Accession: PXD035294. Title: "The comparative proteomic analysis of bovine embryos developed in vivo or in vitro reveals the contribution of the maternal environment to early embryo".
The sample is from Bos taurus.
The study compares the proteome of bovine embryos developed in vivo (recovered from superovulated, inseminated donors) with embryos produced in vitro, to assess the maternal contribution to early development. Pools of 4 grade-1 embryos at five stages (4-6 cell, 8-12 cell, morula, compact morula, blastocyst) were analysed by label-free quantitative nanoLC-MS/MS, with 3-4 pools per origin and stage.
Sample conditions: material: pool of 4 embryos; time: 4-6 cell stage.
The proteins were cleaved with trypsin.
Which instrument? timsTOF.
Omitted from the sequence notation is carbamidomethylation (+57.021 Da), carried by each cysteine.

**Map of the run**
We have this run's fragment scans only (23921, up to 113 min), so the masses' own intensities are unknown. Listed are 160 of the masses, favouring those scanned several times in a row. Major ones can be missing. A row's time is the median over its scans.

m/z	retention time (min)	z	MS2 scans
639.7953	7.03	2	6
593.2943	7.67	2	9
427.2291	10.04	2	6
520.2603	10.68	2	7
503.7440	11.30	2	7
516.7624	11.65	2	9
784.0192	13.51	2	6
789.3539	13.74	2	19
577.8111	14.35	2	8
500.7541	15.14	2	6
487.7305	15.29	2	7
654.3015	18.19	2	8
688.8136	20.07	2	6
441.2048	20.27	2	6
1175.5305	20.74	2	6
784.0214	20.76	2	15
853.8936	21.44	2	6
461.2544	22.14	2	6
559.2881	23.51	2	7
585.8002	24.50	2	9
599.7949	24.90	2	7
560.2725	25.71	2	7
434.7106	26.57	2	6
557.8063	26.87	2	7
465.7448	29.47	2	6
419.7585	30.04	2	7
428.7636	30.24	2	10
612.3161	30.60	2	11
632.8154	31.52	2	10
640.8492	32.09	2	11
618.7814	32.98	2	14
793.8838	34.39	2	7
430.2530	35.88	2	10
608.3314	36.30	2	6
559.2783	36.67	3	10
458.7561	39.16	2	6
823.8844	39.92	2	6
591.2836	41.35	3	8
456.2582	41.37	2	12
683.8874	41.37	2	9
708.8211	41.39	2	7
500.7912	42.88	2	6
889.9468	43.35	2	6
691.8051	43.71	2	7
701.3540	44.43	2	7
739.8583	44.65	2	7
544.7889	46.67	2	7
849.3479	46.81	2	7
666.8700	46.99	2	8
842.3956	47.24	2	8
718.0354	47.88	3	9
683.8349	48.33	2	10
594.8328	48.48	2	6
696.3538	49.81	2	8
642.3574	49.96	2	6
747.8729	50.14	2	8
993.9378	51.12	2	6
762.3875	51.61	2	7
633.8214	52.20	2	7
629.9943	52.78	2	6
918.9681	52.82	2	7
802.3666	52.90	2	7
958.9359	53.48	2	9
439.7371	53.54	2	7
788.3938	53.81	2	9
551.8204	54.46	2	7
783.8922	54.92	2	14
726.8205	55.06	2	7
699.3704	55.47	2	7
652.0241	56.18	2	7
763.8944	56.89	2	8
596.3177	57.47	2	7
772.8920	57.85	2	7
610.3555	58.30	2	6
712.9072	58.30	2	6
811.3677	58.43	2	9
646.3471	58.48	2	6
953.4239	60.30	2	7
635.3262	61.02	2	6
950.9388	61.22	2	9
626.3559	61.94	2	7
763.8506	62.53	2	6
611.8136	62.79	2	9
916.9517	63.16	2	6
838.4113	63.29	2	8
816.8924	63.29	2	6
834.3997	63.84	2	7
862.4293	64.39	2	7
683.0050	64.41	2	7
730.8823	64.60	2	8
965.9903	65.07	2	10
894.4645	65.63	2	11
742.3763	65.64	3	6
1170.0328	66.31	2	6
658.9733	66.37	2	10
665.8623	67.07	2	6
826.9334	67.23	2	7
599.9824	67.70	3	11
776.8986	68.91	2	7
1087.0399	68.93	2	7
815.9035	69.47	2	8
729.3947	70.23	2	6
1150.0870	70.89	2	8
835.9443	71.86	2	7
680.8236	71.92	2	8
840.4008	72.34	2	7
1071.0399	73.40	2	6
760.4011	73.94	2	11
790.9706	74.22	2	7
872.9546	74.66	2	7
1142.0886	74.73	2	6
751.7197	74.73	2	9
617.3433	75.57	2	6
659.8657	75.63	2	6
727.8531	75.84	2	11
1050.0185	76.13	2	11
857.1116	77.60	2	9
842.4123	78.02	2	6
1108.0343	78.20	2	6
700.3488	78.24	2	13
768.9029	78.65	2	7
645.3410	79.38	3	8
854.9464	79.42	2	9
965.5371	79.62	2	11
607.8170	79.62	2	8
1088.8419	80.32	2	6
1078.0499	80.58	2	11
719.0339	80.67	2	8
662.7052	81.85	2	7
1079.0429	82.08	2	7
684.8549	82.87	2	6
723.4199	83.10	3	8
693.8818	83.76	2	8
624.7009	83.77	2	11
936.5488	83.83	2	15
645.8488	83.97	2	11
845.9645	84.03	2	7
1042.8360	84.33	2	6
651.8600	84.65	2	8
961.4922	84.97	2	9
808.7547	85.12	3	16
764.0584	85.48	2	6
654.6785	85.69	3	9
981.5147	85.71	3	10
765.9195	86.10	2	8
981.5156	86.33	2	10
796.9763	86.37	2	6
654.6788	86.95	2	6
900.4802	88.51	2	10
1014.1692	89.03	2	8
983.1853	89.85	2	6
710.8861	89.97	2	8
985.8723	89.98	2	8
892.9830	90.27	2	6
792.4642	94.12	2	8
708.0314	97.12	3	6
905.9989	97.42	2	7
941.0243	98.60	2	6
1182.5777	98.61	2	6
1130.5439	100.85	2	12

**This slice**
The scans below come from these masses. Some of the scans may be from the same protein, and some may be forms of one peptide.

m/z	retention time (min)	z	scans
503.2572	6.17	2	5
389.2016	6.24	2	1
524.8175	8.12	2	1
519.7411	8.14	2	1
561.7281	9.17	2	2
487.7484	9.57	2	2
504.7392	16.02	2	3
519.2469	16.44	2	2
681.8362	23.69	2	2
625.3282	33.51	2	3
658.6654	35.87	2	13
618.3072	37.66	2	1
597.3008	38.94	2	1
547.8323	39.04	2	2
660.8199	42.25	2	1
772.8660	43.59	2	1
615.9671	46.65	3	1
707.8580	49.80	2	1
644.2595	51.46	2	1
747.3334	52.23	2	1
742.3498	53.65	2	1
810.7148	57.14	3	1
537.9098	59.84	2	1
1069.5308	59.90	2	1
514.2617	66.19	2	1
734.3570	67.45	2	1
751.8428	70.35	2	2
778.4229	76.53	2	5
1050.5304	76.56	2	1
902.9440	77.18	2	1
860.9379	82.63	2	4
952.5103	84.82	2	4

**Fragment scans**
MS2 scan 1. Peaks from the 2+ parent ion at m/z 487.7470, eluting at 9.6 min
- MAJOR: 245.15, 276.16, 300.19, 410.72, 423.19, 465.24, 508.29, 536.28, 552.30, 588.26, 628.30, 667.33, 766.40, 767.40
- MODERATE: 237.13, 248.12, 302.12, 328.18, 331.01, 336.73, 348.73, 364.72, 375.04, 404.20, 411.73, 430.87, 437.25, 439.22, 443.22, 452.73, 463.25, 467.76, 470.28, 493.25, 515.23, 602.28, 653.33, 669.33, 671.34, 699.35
Fragment matches:
  276.16 y2+
  439.22 y3+
  552.30 y4+
  667.33 y5+
  766.40 y6+
  423.19 b4+
  536.28 b5+
  699.35 b6+
  443.22 y7-H2O++
  508.29 a5+
  465.24 HVDI internal
Peptide call: AHVDIYEK
Reliability: very high, 99%

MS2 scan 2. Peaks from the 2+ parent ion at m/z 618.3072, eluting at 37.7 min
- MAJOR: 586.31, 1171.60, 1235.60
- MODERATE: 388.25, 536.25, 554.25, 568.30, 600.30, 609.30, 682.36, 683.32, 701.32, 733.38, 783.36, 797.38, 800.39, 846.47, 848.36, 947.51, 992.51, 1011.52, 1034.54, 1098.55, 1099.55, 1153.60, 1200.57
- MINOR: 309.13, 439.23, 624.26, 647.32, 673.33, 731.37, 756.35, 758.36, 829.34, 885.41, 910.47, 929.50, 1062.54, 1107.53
Fragment matches:
  388.25 y4+
  682.36 y6+
  797.38 y7+
  910.47 y8+
  1011.52 y9+
  1098.55 y10+
  439.23 b4+
  554.25 b5+
  701.32 b6+
  848.36 b7+
  733.38 y7-CH4SO+
  846.47 y8-CH4SO+
  947.51 y9-CH4SO+
  1034.54 y10-CH4SO+
  536.25 b5-H2O+
  683.32 b6-H2O+
  673.33 a6+
  586.31 precursor-CH4SO++
  609.30 precursor-H2O++
  1235.60 precursor+
Peptide call: HSTLDFM[Oxidation]LGAK
Reliability: very high, 99%

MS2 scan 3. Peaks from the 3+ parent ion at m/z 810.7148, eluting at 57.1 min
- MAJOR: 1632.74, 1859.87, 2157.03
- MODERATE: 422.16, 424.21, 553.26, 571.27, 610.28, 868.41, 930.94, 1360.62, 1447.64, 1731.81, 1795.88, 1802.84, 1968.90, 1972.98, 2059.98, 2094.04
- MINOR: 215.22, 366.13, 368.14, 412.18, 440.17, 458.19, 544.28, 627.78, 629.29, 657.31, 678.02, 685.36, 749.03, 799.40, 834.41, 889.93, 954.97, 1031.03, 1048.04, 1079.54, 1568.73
Fragment matches:
  834.41 y7+
  1632.74 y14+
  1731.81 y15+
  1802.84 y16+
  1859.87 y17+
  2059.98 y19+
  2157.03 y20+
  458.19 b5+
  571.27 b6+
  1568.73 y14-CH4SO+
  1795.88 y17-CH4SO+
  440.17 b5-H2O+
  553.26 b6-H2O+
  610.28 b7-H2O+
Peptide call: EGSPSLGAVGQEM[Oxidation]LSHM[Oxidation]AQELAR
Reliability: high, 90%

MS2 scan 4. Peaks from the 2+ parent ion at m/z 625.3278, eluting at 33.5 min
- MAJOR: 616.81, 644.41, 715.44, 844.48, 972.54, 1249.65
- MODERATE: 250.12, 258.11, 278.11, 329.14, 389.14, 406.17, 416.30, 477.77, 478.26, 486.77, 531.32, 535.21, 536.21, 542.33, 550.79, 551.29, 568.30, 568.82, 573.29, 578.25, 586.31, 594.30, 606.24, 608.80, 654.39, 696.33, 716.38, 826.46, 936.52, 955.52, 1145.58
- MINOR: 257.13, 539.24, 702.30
Fragment matches:
  416.30 y3+
  531.32 y4+
  644.41 y5+
  715.44 y6+
  844.48 y7+
  972.54 y8+
  486.77 y8++
  568.30 y9++
  278.11 b2+
  406.17 b3+
  535.21 b4+
  606.24 b5+
  826.46 y7-H2O+
  955.52 y8-NH3+
  477.77 y8-H2O++
  478.26 y8-NH3++
  389.14 b3-NH3+
  702.30 b6-NH3+
  250.12 a2+
  578.25 a5+
  616.81 precursor-NH3++
  1249.65 precursor+
  258.11 QE internal
  329.14 QEA internal
Peptide call: NYQEALDRLK
Reliability: very high, 99%

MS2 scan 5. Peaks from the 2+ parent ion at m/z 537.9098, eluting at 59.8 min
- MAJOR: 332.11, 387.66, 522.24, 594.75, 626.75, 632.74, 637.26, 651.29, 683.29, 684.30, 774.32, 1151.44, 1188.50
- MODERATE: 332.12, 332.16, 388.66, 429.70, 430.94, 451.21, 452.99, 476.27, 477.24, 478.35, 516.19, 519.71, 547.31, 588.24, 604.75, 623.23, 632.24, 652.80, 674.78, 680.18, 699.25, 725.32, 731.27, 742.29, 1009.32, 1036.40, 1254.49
Fragment matches: no ion series assigned
Peptide call: unidentified

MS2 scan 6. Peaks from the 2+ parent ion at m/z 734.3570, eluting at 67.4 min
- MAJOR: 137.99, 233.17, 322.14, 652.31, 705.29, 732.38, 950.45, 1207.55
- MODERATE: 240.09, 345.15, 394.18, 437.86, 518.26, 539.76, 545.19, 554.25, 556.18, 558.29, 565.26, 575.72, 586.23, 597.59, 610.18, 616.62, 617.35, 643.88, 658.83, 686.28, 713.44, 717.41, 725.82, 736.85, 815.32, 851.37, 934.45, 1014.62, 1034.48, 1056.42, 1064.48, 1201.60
Fragment matches:
  617.35 y5+
  732.38 y6+
  950.45 y8+
  539.76 y9++
  1207.55 y10+
  518.26 b4+
  851.37 b7+
  652.31 y11-NH3++
  233.17 a2+
Peptide call: FLEQSMDIEDLK
Reliability: high, 90%

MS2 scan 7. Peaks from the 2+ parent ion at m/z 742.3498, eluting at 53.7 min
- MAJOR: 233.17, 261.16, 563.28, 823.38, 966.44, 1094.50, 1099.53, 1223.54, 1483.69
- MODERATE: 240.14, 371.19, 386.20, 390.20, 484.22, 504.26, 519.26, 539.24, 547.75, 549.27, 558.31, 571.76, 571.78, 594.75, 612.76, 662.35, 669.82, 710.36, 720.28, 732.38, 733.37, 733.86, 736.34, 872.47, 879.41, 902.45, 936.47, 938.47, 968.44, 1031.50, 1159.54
Relative to scan 6, the neutral mass is about 15.99 Da heavier. Recurring here: scan 6's y6+. Shifted by that mass, divided by the ion's charge: that scan's y8+ to 966.44, y9++ to 547.75, y10+ to 1223.54.
Fragment matches:
  504.26 y4+
  732.38 y6+
  879.41 y7+
  966.44 y8+
  1094.50 y9+
  547.75 y9++
  1223.54 y10+
  261.16 b2+
  390.20 b3+
  539.24 y9-NH3++
  1159.54 y10-CH4SO+
  233.17 a2+
  710.36 precursor-CH4SO++
  1483.69 precursor+
  371.19 LEQ internal
Peptide call: FLEQSM[Oxidation]DIEDLK
Reliability: very high, 99%

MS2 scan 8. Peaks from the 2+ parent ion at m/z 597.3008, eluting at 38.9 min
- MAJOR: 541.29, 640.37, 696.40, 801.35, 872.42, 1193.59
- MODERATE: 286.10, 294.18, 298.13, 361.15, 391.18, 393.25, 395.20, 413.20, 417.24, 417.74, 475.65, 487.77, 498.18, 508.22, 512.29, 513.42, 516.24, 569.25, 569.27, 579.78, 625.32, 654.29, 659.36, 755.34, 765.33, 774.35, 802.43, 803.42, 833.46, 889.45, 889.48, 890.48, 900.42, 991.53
Fragment matches:
  294.18 y2+
  393.25 y3+
  696.40 y6+
  833.46 y7+
  417.24 y7++
  890.48 y8+
  991.53 y9+
  654.29 b7+
  801.35 b8+
  900.42 b9+
  286.10 b3-H2O+
  872.42 a9+
  1193.59 precursor+
  395.20 TGHV internal
Peptide call: DSTGHVGFVFK
Reliability: very high, 99%

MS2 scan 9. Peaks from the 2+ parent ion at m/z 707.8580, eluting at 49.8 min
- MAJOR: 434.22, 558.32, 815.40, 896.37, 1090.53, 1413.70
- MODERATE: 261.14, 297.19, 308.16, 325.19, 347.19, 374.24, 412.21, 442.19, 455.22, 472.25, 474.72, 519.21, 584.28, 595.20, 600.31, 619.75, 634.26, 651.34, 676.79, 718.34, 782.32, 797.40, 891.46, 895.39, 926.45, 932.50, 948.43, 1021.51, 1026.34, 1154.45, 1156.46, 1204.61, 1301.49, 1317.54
Fragment matches:
  374.24 y3+
  558.32 y5+
  718.34 y6+
  815.40 y7+
  1090.53 y9+
  325.19 b3+
  472.25 b4+
  600.31 b5+
  797.40 y7-H2O+
  308.16 b3-NH3+
  455.22 b4-NH3+
  297.19 a3+
Peptide call: NPLFQPCPSLNK
Reliability: very high, 99%

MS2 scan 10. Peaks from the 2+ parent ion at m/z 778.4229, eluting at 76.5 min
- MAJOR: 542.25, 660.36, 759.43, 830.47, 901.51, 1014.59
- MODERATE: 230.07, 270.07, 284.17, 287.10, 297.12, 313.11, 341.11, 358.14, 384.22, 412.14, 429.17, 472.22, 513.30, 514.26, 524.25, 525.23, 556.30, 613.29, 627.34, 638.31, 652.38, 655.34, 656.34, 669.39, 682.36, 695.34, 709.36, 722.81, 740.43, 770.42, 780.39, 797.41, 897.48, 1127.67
Fragment matches:
  660.36 y6+
  759.43 y7+
  830.47 y8+
  901.51 y9+
  1014.59 y10+
  1127.67 y11+
  230.07 b2+
  287.10 b3+
  358.14 b4+
  429.17 b5+
  542.25 b6+
  655.34 b7+
  797.41 b9+
  556.30 y5-NH3+
  270.07 b3-NH3+
  341.11 b4-NH3+
  412.14 b5-NH3+
  524.25 b6-H2O+
  525.23 b6-NH3+
  638.31 b7-NH3+
  780.39 b9-NH3+
  514.26 a6+
  627.34 a7+
Peptide call: NDGAAILAAVSNIAQK
Reliability: very high, 99%

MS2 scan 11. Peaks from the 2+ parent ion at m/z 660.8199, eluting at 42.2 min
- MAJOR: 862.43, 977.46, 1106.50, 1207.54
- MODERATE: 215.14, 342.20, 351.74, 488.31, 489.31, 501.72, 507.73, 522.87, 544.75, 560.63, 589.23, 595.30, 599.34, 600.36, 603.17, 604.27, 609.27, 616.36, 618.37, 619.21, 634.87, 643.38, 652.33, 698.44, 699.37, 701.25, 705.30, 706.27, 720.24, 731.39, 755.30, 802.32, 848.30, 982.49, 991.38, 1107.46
Fragment matches:
  488.31 y4+
  616.36 y5+
  731.39 y6+
  862.43 y7+
  977.46 y8+
  1106.50 y9+
  1207.54 y10+
  604.27 y10++
  215.14 b2+
  599.34 y5-NH3+
  544.75 y9-H2O++
  342.20 VEL internal
Peptide call: ITEDMDQVELK
Reliability: very high, 99%

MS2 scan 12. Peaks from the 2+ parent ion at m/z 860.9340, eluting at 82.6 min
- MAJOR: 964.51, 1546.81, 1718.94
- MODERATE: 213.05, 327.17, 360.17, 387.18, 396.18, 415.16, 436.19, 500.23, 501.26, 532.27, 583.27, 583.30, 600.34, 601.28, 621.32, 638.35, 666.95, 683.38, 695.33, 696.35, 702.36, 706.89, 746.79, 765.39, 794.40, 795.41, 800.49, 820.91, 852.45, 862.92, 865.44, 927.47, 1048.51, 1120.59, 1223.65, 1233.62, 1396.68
Fragment matches:
  532.27 y4+
  695.33 y5+
  794.40 y6+
  865.44 y7+
  964.51 y8+
  1120.59 y10+
  1546.81 y14+
  500.23 b5+
  601.28 b6+
  927.47 b10+
  765.39 y14-NH3++
  583.27 b6-H2O+
Peptide call: SSPDLTGVVAVYEDLR
Reliability: very high, 99%

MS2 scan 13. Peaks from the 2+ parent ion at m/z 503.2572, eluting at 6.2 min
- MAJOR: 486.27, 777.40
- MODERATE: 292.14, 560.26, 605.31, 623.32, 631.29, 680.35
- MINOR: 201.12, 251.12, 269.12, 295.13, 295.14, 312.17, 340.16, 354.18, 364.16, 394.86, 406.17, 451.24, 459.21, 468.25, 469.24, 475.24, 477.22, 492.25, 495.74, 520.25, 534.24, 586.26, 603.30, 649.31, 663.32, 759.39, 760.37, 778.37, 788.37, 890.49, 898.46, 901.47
Fragment matches:
  486.27 y5+
  623.32 y6+
  312.17 y6++
  680.35 y7+
  777.40 y8+
  890.49 y9+
  520.25 b5+
  788.37 b8+
  469.24 y5-NH3+
  663.32 y7-NH3+
  760.37 y8-NH3+
  201.12 a2+
  492.25 a5+
  269.12 PNG internal
  292.14 PGH internal
  560.26 PGHPNG internal
Peptide call: DLPGHPNGAK
Reliability: very high, 99%

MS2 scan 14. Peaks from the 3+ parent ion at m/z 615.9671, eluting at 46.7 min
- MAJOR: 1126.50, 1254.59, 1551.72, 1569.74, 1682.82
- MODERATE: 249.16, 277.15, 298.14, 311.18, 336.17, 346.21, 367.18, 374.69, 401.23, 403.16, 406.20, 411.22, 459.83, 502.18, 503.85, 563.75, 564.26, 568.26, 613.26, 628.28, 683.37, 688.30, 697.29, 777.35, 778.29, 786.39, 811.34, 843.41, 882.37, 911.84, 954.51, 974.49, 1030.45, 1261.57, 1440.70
Fragment matches:
  568.26 y4+
  697.29 y5+
  811.34 y6+
  882.37 y7+
  1126.50 y9+
  563.75 y9++
  1254.59 y10+
  1440.70 y12+
  1569.74 y13+
  1682.82 y14+
  277.15 b2+
  406.20 b3+
  1551.72 y13-H2O+
  249.16 a2+
  502.18 NEEE internal
Peptide call: YLESVKPFANEEEYK
Reliability: very high, 99%

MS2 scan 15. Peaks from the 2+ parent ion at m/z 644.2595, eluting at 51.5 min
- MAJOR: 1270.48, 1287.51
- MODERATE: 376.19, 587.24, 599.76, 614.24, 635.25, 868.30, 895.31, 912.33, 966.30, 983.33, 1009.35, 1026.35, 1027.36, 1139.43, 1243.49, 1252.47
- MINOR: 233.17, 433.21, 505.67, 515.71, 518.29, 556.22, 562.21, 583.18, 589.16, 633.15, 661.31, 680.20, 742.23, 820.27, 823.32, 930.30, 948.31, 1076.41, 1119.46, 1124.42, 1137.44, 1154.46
Fragment matches: no ion series assigned
Peptide call: unidentified

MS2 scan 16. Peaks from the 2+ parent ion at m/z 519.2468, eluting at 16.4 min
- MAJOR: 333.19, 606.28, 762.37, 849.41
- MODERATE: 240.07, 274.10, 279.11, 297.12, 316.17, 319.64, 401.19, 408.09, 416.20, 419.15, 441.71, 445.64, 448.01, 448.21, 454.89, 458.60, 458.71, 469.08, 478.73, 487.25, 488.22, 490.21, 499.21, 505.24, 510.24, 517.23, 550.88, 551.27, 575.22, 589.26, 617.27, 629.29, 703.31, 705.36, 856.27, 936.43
Fragment matches:
  333.19 y2+
  448.21 y3+
  505.24 y4+
  606.28 y5+
  705.36 y6+
  762.37 y7+
  849.41 y8+
  936.43 y9+
  316.17 y2-NH3+
  488.22 y4-NH3+
  589.26 y5-NH3+
  416.20 y8-H2O++
  510.24 precursor-H2O++
Peptide call: TSSGVTGDWK
Reliability: very high, 99%

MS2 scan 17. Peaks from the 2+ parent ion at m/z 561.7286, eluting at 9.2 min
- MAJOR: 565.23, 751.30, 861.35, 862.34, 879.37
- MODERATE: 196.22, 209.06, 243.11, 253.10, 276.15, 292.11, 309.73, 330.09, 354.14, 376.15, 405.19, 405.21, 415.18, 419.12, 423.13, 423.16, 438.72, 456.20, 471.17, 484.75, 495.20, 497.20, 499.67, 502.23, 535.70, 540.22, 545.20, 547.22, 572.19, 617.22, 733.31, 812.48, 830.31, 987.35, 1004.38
Fragment matches:
  276.15 y2+
  405.19 y3+
  565.23 y4+
  751.30 y5+
  376.15 y5++
  879.37 y6+
  497.20 y7++
  547.22 y4-H2O+
  733.31 y5-H2O+
  861.35 y6-H2O+
  862.34 y6-NH3+
  354.14 b3-H2O+
  540.22 b4-H2O+
  419.12 CEE internal
Peptide call: ENQWCEEK
Reliability: very high, 99%

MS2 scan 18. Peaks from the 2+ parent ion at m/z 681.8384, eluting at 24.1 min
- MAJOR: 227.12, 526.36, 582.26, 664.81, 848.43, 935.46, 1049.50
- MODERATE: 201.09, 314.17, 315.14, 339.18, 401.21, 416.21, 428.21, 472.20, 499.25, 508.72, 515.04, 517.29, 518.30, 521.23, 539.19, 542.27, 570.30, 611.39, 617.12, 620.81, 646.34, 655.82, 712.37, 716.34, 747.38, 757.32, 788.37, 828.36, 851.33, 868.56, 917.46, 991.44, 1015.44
Fragment matches:
  517.29 y4+
  646.34 y5+
  747.38 y6+
  848.43 y7+
  935.46 y8+
  1049.50 y9+
  201.09 b2+
  314.17 b3+
  428.21 b4+
  416.21 y7-NH3++
  917.46 y8-H2O+
  828.36 b8-H2O+
Peptide call: AELNSTTEELQK
Reliability: very high, 99%

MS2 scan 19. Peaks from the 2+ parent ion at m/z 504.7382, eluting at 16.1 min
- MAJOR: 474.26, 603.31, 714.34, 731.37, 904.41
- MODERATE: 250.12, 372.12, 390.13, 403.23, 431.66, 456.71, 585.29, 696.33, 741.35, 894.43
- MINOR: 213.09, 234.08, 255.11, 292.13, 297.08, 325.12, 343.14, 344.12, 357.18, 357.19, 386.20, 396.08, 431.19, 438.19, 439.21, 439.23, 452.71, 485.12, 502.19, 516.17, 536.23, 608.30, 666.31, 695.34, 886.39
Compared with scan 4, this peptide measures about 241.18 Da lighter. Shifted by that mass: scan 4's y5+ to 403.23 (y3+ here), y6+ to 474.26 (y4+ here), y7+ to 603.31 (y5+ here), y8+ to 731.37 (y6+ here).
Fragment matches:
  403.23 y3+
  474.26 y4+
  603.31 y5+
  731.37 y6+
  894.43 y7+
  386.20 y3-NH3+
  585.29 y5-H2O+
  714.34 y6-NH3+
  357.18 y6-H2O++
  439.21 y7-NH3++
  292.13 YQ internal
Peptide call: NYQEALDR
Reliability: very high, 99%

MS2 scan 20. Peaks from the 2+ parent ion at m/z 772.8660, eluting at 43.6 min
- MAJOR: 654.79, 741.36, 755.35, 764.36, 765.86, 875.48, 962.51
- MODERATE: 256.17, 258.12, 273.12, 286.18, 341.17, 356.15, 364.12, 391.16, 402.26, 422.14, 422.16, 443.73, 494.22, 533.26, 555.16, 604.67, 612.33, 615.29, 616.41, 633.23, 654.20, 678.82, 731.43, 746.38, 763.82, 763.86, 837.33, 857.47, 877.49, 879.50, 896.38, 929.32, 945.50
Fragment matches:
  402.26 y4+
  616.41 y6+
  731.43 y7+
  875.48 y9+
  962.51 y10+
  929.32 b9+
  857.47 y9-H2O+
  945.50 y10-NH3+
  763.86 precursor-H2O++
  764.36 precursor-NH3++
  286.18 LTA internal
Peptide call: M[Oxidation]TNGYSGSDLTALAK
Reliability: high, 90%

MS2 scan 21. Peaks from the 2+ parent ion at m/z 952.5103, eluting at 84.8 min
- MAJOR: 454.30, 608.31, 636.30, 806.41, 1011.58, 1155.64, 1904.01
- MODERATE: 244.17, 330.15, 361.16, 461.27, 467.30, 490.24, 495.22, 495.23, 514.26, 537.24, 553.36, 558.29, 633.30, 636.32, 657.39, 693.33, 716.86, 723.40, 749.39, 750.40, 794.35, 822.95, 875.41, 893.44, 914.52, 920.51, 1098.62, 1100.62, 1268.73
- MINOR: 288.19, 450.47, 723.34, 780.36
Fragment matches:
  244.17 y2+
  454.30 y4+
  553.36 y5+
  914.52 y8+
  1011.58 y9+
  1098.62 y10+
  1155.64 y11+
  1268.73 y12+
  537.24 b4+
  636.30 b5+
  749.39 b6+
  806.41 b7+
  893.44 b8+
  608.31 a5+
  920.51 precursor-CH4SO++
  1904.01 precursor+
  558.29 PPYTV internal
Peptide call: LFEM[Oxidation]VLGSPPYTVPLPK
Reliability: very high, 99%

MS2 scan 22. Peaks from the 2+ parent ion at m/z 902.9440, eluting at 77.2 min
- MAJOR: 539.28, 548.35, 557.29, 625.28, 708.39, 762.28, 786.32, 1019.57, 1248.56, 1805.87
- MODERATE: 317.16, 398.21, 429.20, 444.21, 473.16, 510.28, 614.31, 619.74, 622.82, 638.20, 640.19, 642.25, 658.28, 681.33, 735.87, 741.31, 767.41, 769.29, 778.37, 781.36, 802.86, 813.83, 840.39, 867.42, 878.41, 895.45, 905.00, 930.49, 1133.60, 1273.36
Fragment matches:
  548.35 y4+
  708.39 y5+
  1019.57 y8+
  510.28 y8++
  867.42 y14++
  429.20 b4+
  786.32 b7+
  622.82 y10-H2O++
  769.29 b7-NH3+
  473.16 DENN internal
Peptide call: AIDENNEPITCFLIR
Reliability: high, 90%

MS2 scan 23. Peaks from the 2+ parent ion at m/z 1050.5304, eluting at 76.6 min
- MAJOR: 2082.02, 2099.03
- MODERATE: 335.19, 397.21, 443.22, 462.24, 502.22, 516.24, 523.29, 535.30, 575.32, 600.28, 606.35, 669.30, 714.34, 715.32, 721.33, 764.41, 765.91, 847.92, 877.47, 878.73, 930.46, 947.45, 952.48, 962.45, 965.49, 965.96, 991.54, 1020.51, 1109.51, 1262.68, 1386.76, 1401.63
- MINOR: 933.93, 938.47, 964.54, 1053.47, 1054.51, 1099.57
Fragment matches:
  335.19 y3+
  535.30 y5+
  606.35 y6+
  764.41 y8+
  991.54 y10+
  965.49 y19++
  714.34 b8+
  962.45 b10+
  1109.51 b11+
  462.24 FNIS internal
Peptide call: AVAAESNATFFNISAASLTSK
Reliability: high, 90%

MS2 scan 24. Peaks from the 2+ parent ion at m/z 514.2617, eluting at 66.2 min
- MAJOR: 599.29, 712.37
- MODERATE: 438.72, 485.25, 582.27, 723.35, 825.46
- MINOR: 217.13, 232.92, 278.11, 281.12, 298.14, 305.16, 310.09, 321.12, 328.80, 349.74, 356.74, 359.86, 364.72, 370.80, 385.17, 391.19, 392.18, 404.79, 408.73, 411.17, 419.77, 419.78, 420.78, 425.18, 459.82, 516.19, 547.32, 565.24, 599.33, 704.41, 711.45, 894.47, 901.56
Fragment matches:
  485.25 y3+
  599.29 y4+
  712.37 y5+
  825.46 y6+
  305.16 y2-NH3+
  582.27 y4-NH3+
  894.47 y7-H2O+
  298.14 b3-H2O+
  278.11 NY internal
Peptide call: DSIINYFR
Reliability: very high, 99%

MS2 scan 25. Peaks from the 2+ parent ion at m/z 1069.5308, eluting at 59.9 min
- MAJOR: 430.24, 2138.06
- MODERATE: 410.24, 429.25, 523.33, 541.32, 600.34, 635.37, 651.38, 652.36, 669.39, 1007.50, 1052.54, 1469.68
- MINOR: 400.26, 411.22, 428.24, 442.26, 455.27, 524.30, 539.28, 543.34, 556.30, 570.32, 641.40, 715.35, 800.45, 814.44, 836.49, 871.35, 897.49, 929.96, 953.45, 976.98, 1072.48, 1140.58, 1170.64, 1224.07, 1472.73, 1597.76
Fragment matches:
  430.24 y4+
  600.34 y6+
  1469.68 y14+
  1597.76 y15+
  428.24 b4+
  541.32 b5+
  669.39 b6+
  410.24 b4-H2O+
  411.22 b4-NH3+
  523.33 b5-H2O+
  524.30 b5-NH3+
  651.38 b6-H2O+
  652.36 b6-NH3+
  1007.50 b9-NH3+
  2138.06 precursor+
  442.26 SLQL internal
Peptide call: VSLQLQPEEDEAQAAVPASR
Reliability: high, 90%

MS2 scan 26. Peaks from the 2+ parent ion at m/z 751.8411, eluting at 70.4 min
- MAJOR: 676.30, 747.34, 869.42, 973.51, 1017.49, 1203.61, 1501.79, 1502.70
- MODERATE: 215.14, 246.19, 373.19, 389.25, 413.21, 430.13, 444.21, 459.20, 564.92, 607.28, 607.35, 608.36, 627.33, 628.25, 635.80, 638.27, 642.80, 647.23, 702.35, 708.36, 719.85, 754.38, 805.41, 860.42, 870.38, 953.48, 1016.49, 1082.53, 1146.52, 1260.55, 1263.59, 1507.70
Fragment matches:
  389.25 y3+
  607.35 y5+
  754.38 y6+
  869.42 y7+
  1016.49 y8+
  1260.55 y10+
  719.85 precursor-CH4SO++
  1017.49 y8+ M+1
Peptide call: LEDEFDM[Oxidation]FALTR
Reliability: very high, 99%

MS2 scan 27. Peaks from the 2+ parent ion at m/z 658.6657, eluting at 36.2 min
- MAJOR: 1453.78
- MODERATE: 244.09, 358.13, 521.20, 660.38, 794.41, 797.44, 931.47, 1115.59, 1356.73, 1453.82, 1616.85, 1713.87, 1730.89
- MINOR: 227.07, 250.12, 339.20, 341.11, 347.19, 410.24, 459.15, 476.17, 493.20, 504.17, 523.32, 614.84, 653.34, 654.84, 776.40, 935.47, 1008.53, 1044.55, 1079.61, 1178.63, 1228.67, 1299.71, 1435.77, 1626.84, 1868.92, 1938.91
Fragment matches: no ion series assigned
Peptide call: none found
Several fragments fit a peptide of similar m/z: DQNYPGAIAIHHPNVAEK/3 at m/z 658.66, with b2+ 244.09, y3+ 347.19, b3+ 358.13, b4+ 521.20, y7+ 794.41, y8+ 931.47, y9+ 1044.55, y10+ 1115.59, y12+ 1299.71, y13+ 1356.73, y14+ 1453.78, y15+ 1616.85, y16+ 1730.89

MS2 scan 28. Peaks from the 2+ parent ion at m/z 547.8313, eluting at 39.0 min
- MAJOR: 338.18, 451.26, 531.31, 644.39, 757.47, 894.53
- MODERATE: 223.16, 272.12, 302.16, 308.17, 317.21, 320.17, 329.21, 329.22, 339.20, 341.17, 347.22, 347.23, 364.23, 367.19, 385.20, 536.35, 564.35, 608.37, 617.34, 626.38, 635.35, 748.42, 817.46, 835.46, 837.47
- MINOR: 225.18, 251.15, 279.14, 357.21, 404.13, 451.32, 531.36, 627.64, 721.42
Fragment matches:
  347.22 y3+
  531.31 y5+
  644.39 y6+
  757.47 y7+
  894.53 y8+
  338.18 b3+
  451.26 b4+
  564.35 b5+
  748.42 b7+
  835.46 b8+
  329.22 y3-H2O+
  626.38 y6-H2O+
  320.17 b3-H2O+
  817.46 b8-H2O+
  536.35 a5+
  223.16 IH-CO internal
  251.15 IH internal
  272.12 PSS internal
  364.23 IHI internal
  385.20 LPSS internal
Peptide call: SIHILPSSIK
Reliability: very high, 99%

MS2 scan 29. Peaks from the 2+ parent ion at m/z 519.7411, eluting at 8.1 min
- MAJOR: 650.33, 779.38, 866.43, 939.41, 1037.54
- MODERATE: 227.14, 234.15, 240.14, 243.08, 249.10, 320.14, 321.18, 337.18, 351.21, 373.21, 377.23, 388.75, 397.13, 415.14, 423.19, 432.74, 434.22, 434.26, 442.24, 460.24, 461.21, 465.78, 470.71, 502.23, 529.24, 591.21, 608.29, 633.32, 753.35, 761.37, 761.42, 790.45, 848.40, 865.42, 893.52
Fragment matches:
  234.15 y2+
  321.18 y3+
  434.26 y4+
  650.33 y6+
  779.38 y7+
  939.41 y8+
  761.37 y7-H2O+
  461.21 y8-H2O++
Peptide call: VCEESLSSK
Reliability: very high, 99%

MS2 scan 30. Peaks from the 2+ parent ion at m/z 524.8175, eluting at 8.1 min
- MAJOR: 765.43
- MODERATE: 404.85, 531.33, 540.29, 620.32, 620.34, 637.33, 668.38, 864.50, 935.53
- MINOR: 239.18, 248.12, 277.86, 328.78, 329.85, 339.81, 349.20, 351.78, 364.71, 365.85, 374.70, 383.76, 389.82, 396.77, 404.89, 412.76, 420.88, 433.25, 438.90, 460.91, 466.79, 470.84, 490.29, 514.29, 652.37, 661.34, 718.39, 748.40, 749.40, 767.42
Fragment matches:
  531.33 y4+
  668.38 y5+
  765.43 y6+
  864.50 y7+
  935.53 y8+
  514.29 y4-NH3+
  748.40 y6-NH3+
  374.70 y6-NH3++
  490.29 VPHR internal
Peptide call: LAVPHRVEK
Reliability: very high, 99%

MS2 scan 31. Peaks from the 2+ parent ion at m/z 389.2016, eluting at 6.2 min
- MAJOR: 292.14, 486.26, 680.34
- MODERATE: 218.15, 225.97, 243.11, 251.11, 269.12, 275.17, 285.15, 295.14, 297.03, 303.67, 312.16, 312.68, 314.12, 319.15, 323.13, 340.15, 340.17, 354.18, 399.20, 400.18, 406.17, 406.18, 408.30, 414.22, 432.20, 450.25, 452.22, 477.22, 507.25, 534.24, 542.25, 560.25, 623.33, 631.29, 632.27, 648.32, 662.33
Against scan 13, the neutral mass is about 228.11 Da lighter. Recurring here: scan 13's y5+, y6+, y6++ and y7+. Moved by the same mass: that scan's b5+ to 292.14 (b3+ here), b8+ to 560.25 (b6+ here).
Fragment matches:
  218.15 y2+
  275.17 y3+
  486.26 y5+
  623.33 y6+
  312.16 y6++
  680.34 y7+
  292.14 b3+
  560.25 b6+
  631.29 b7+
  542.25 b6-H2O+
  243.11 NGA internal
  269.12 PNG internal
  406.18 GHPN internal
Peptide call: PGHPNGAK
Reliability: very high, 99%

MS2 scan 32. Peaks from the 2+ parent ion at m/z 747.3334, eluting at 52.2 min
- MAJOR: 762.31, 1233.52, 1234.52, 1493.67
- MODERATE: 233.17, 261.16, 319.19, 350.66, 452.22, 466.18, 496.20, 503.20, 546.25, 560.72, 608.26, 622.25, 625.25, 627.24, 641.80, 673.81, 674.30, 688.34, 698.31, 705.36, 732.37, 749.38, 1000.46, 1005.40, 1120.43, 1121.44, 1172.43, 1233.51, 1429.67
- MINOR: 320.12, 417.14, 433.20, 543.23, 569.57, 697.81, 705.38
Fragment matches:
  496.20 y4+
  625.25 y5+
  762.31 y6+
  1005.40 y8+
  1120.43 y9+
  560.72 y9++
  1233.52 y10+
  673.81 y11++
  261.16 b2+
  732.37 b6+
  674.30 b11++
  698.31 y6-CH4SO+
  466.18 y7-NH3++
  608.26 y10-H2O++
  641.80 y11-CH4SO++
  233.17 a2+
  1493.67 precursor+
  1234.52 y10+ M+1
Peptide call: FILDGWHEM[Oxidation]DSK
Reliability: very high, 99%

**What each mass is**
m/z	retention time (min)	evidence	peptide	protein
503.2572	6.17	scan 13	DLPGHPNGAK	TLE6
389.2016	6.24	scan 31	PGHPNGAK	TLE6
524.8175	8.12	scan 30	LAVPHRVEK	TLE6
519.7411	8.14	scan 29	VCEESLSSK	SLBP2
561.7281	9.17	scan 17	ENQWCEEK	SKP1
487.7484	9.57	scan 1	AHVDIYEK	FDXR
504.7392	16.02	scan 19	NYQEALDR	TLE6
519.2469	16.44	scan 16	TSSGVTGDWK	NDUFS1
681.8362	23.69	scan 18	AELNSTTEELQK	KIF20A
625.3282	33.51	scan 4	NYQEALDRLK	TLE6
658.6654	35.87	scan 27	unknown	-
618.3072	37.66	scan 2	HSTLDFM[Oxidation]LGAK	SMS
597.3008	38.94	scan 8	DSTGHVGFVFK	SDCBP
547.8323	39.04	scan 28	SIHILPSSIK	SHOC2
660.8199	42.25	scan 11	ITEDMDQVELK	DNAJA4
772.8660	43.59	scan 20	M[Oxidation]TNGYSGSDLTALAK	SPAST
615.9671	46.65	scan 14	YLESVKPFANEEEYK	CROT
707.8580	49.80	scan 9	NPLFQPCPSLNK	HADH
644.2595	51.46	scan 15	unknown	-
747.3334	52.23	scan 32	FILDGWHEM[Oxidation]DSK	HADH
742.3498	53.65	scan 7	FLEQSM[Oxidation]DIEDLK	KIF4A
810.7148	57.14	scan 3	EGSPSLGAVGQEM[Oxidation]LSHM[Oxidation]AQELAR	TLE6
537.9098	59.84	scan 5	unknown	-
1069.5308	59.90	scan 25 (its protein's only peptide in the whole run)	VSLQLQPEEDEAQAAVPASR	ZAR1 (rests on one peptide)
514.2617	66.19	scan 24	DSIINYFR	CROT
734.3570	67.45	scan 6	FLEQSMDIEDLK	KIF4A
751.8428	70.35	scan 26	LEDEFDM[Oxidation]FALTR	TOM1
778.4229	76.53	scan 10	NDGAAILAAVSNIAQK	NDUFS1
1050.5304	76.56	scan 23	AVAAESNATFFNISAASLTSK	SPAST
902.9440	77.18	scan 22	AIDENNEPITCFLIR	ANKFY1
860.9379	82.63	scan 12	SSPDLTGVVAVYEDLR	TOM1
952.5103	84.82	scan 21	LFEM[Oxidation]VLGSPPYTVPLPK	IMMT

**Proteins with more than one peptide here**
- Scans 3, 4, 13, 19, 30 and 31: 6 peptides of Transducin-like enhancer protein 6 (TLE6, A0AAA9ST08). These scans cover residues 12-21, 248-270, 303-311 and 448-457 of its 604 residues.
- Scans 9 and 32: 2 peptides of Hydroxyacyl-coenzyme A dehydrogenase, mitochondrial (HADH, F1N338). These scans cover residues 272-295 of its 314 residues.
- Scans 10 and 16: 2 peptides of NADH-ubiquinone oxidoreductase 75 kDa subunit, mitochondrial (NDUFS1, P15690). These scans cover residues 484-499 and 502-511 of its 727 residues.
- Scans 12 and 26: 2 peptides of Target of myb1 membrane trafficking protein (TOM1, A0A3Q1MAL1). These scans cover residues 130-145 and 362-373 of its 510 residues.
- Scans 14 and 24: 2 peptides of Peroxisomal carnitine O-octanoyltransferase (CROT, O19094). These scans cover residues 35-49 and 174-181 of its 612 residues.
- Scans 20 and 23: 2 peptides of Spastin (SPAST, A2VDN5). These scans cover residues 392-412 and 538-552 of its 614 residues.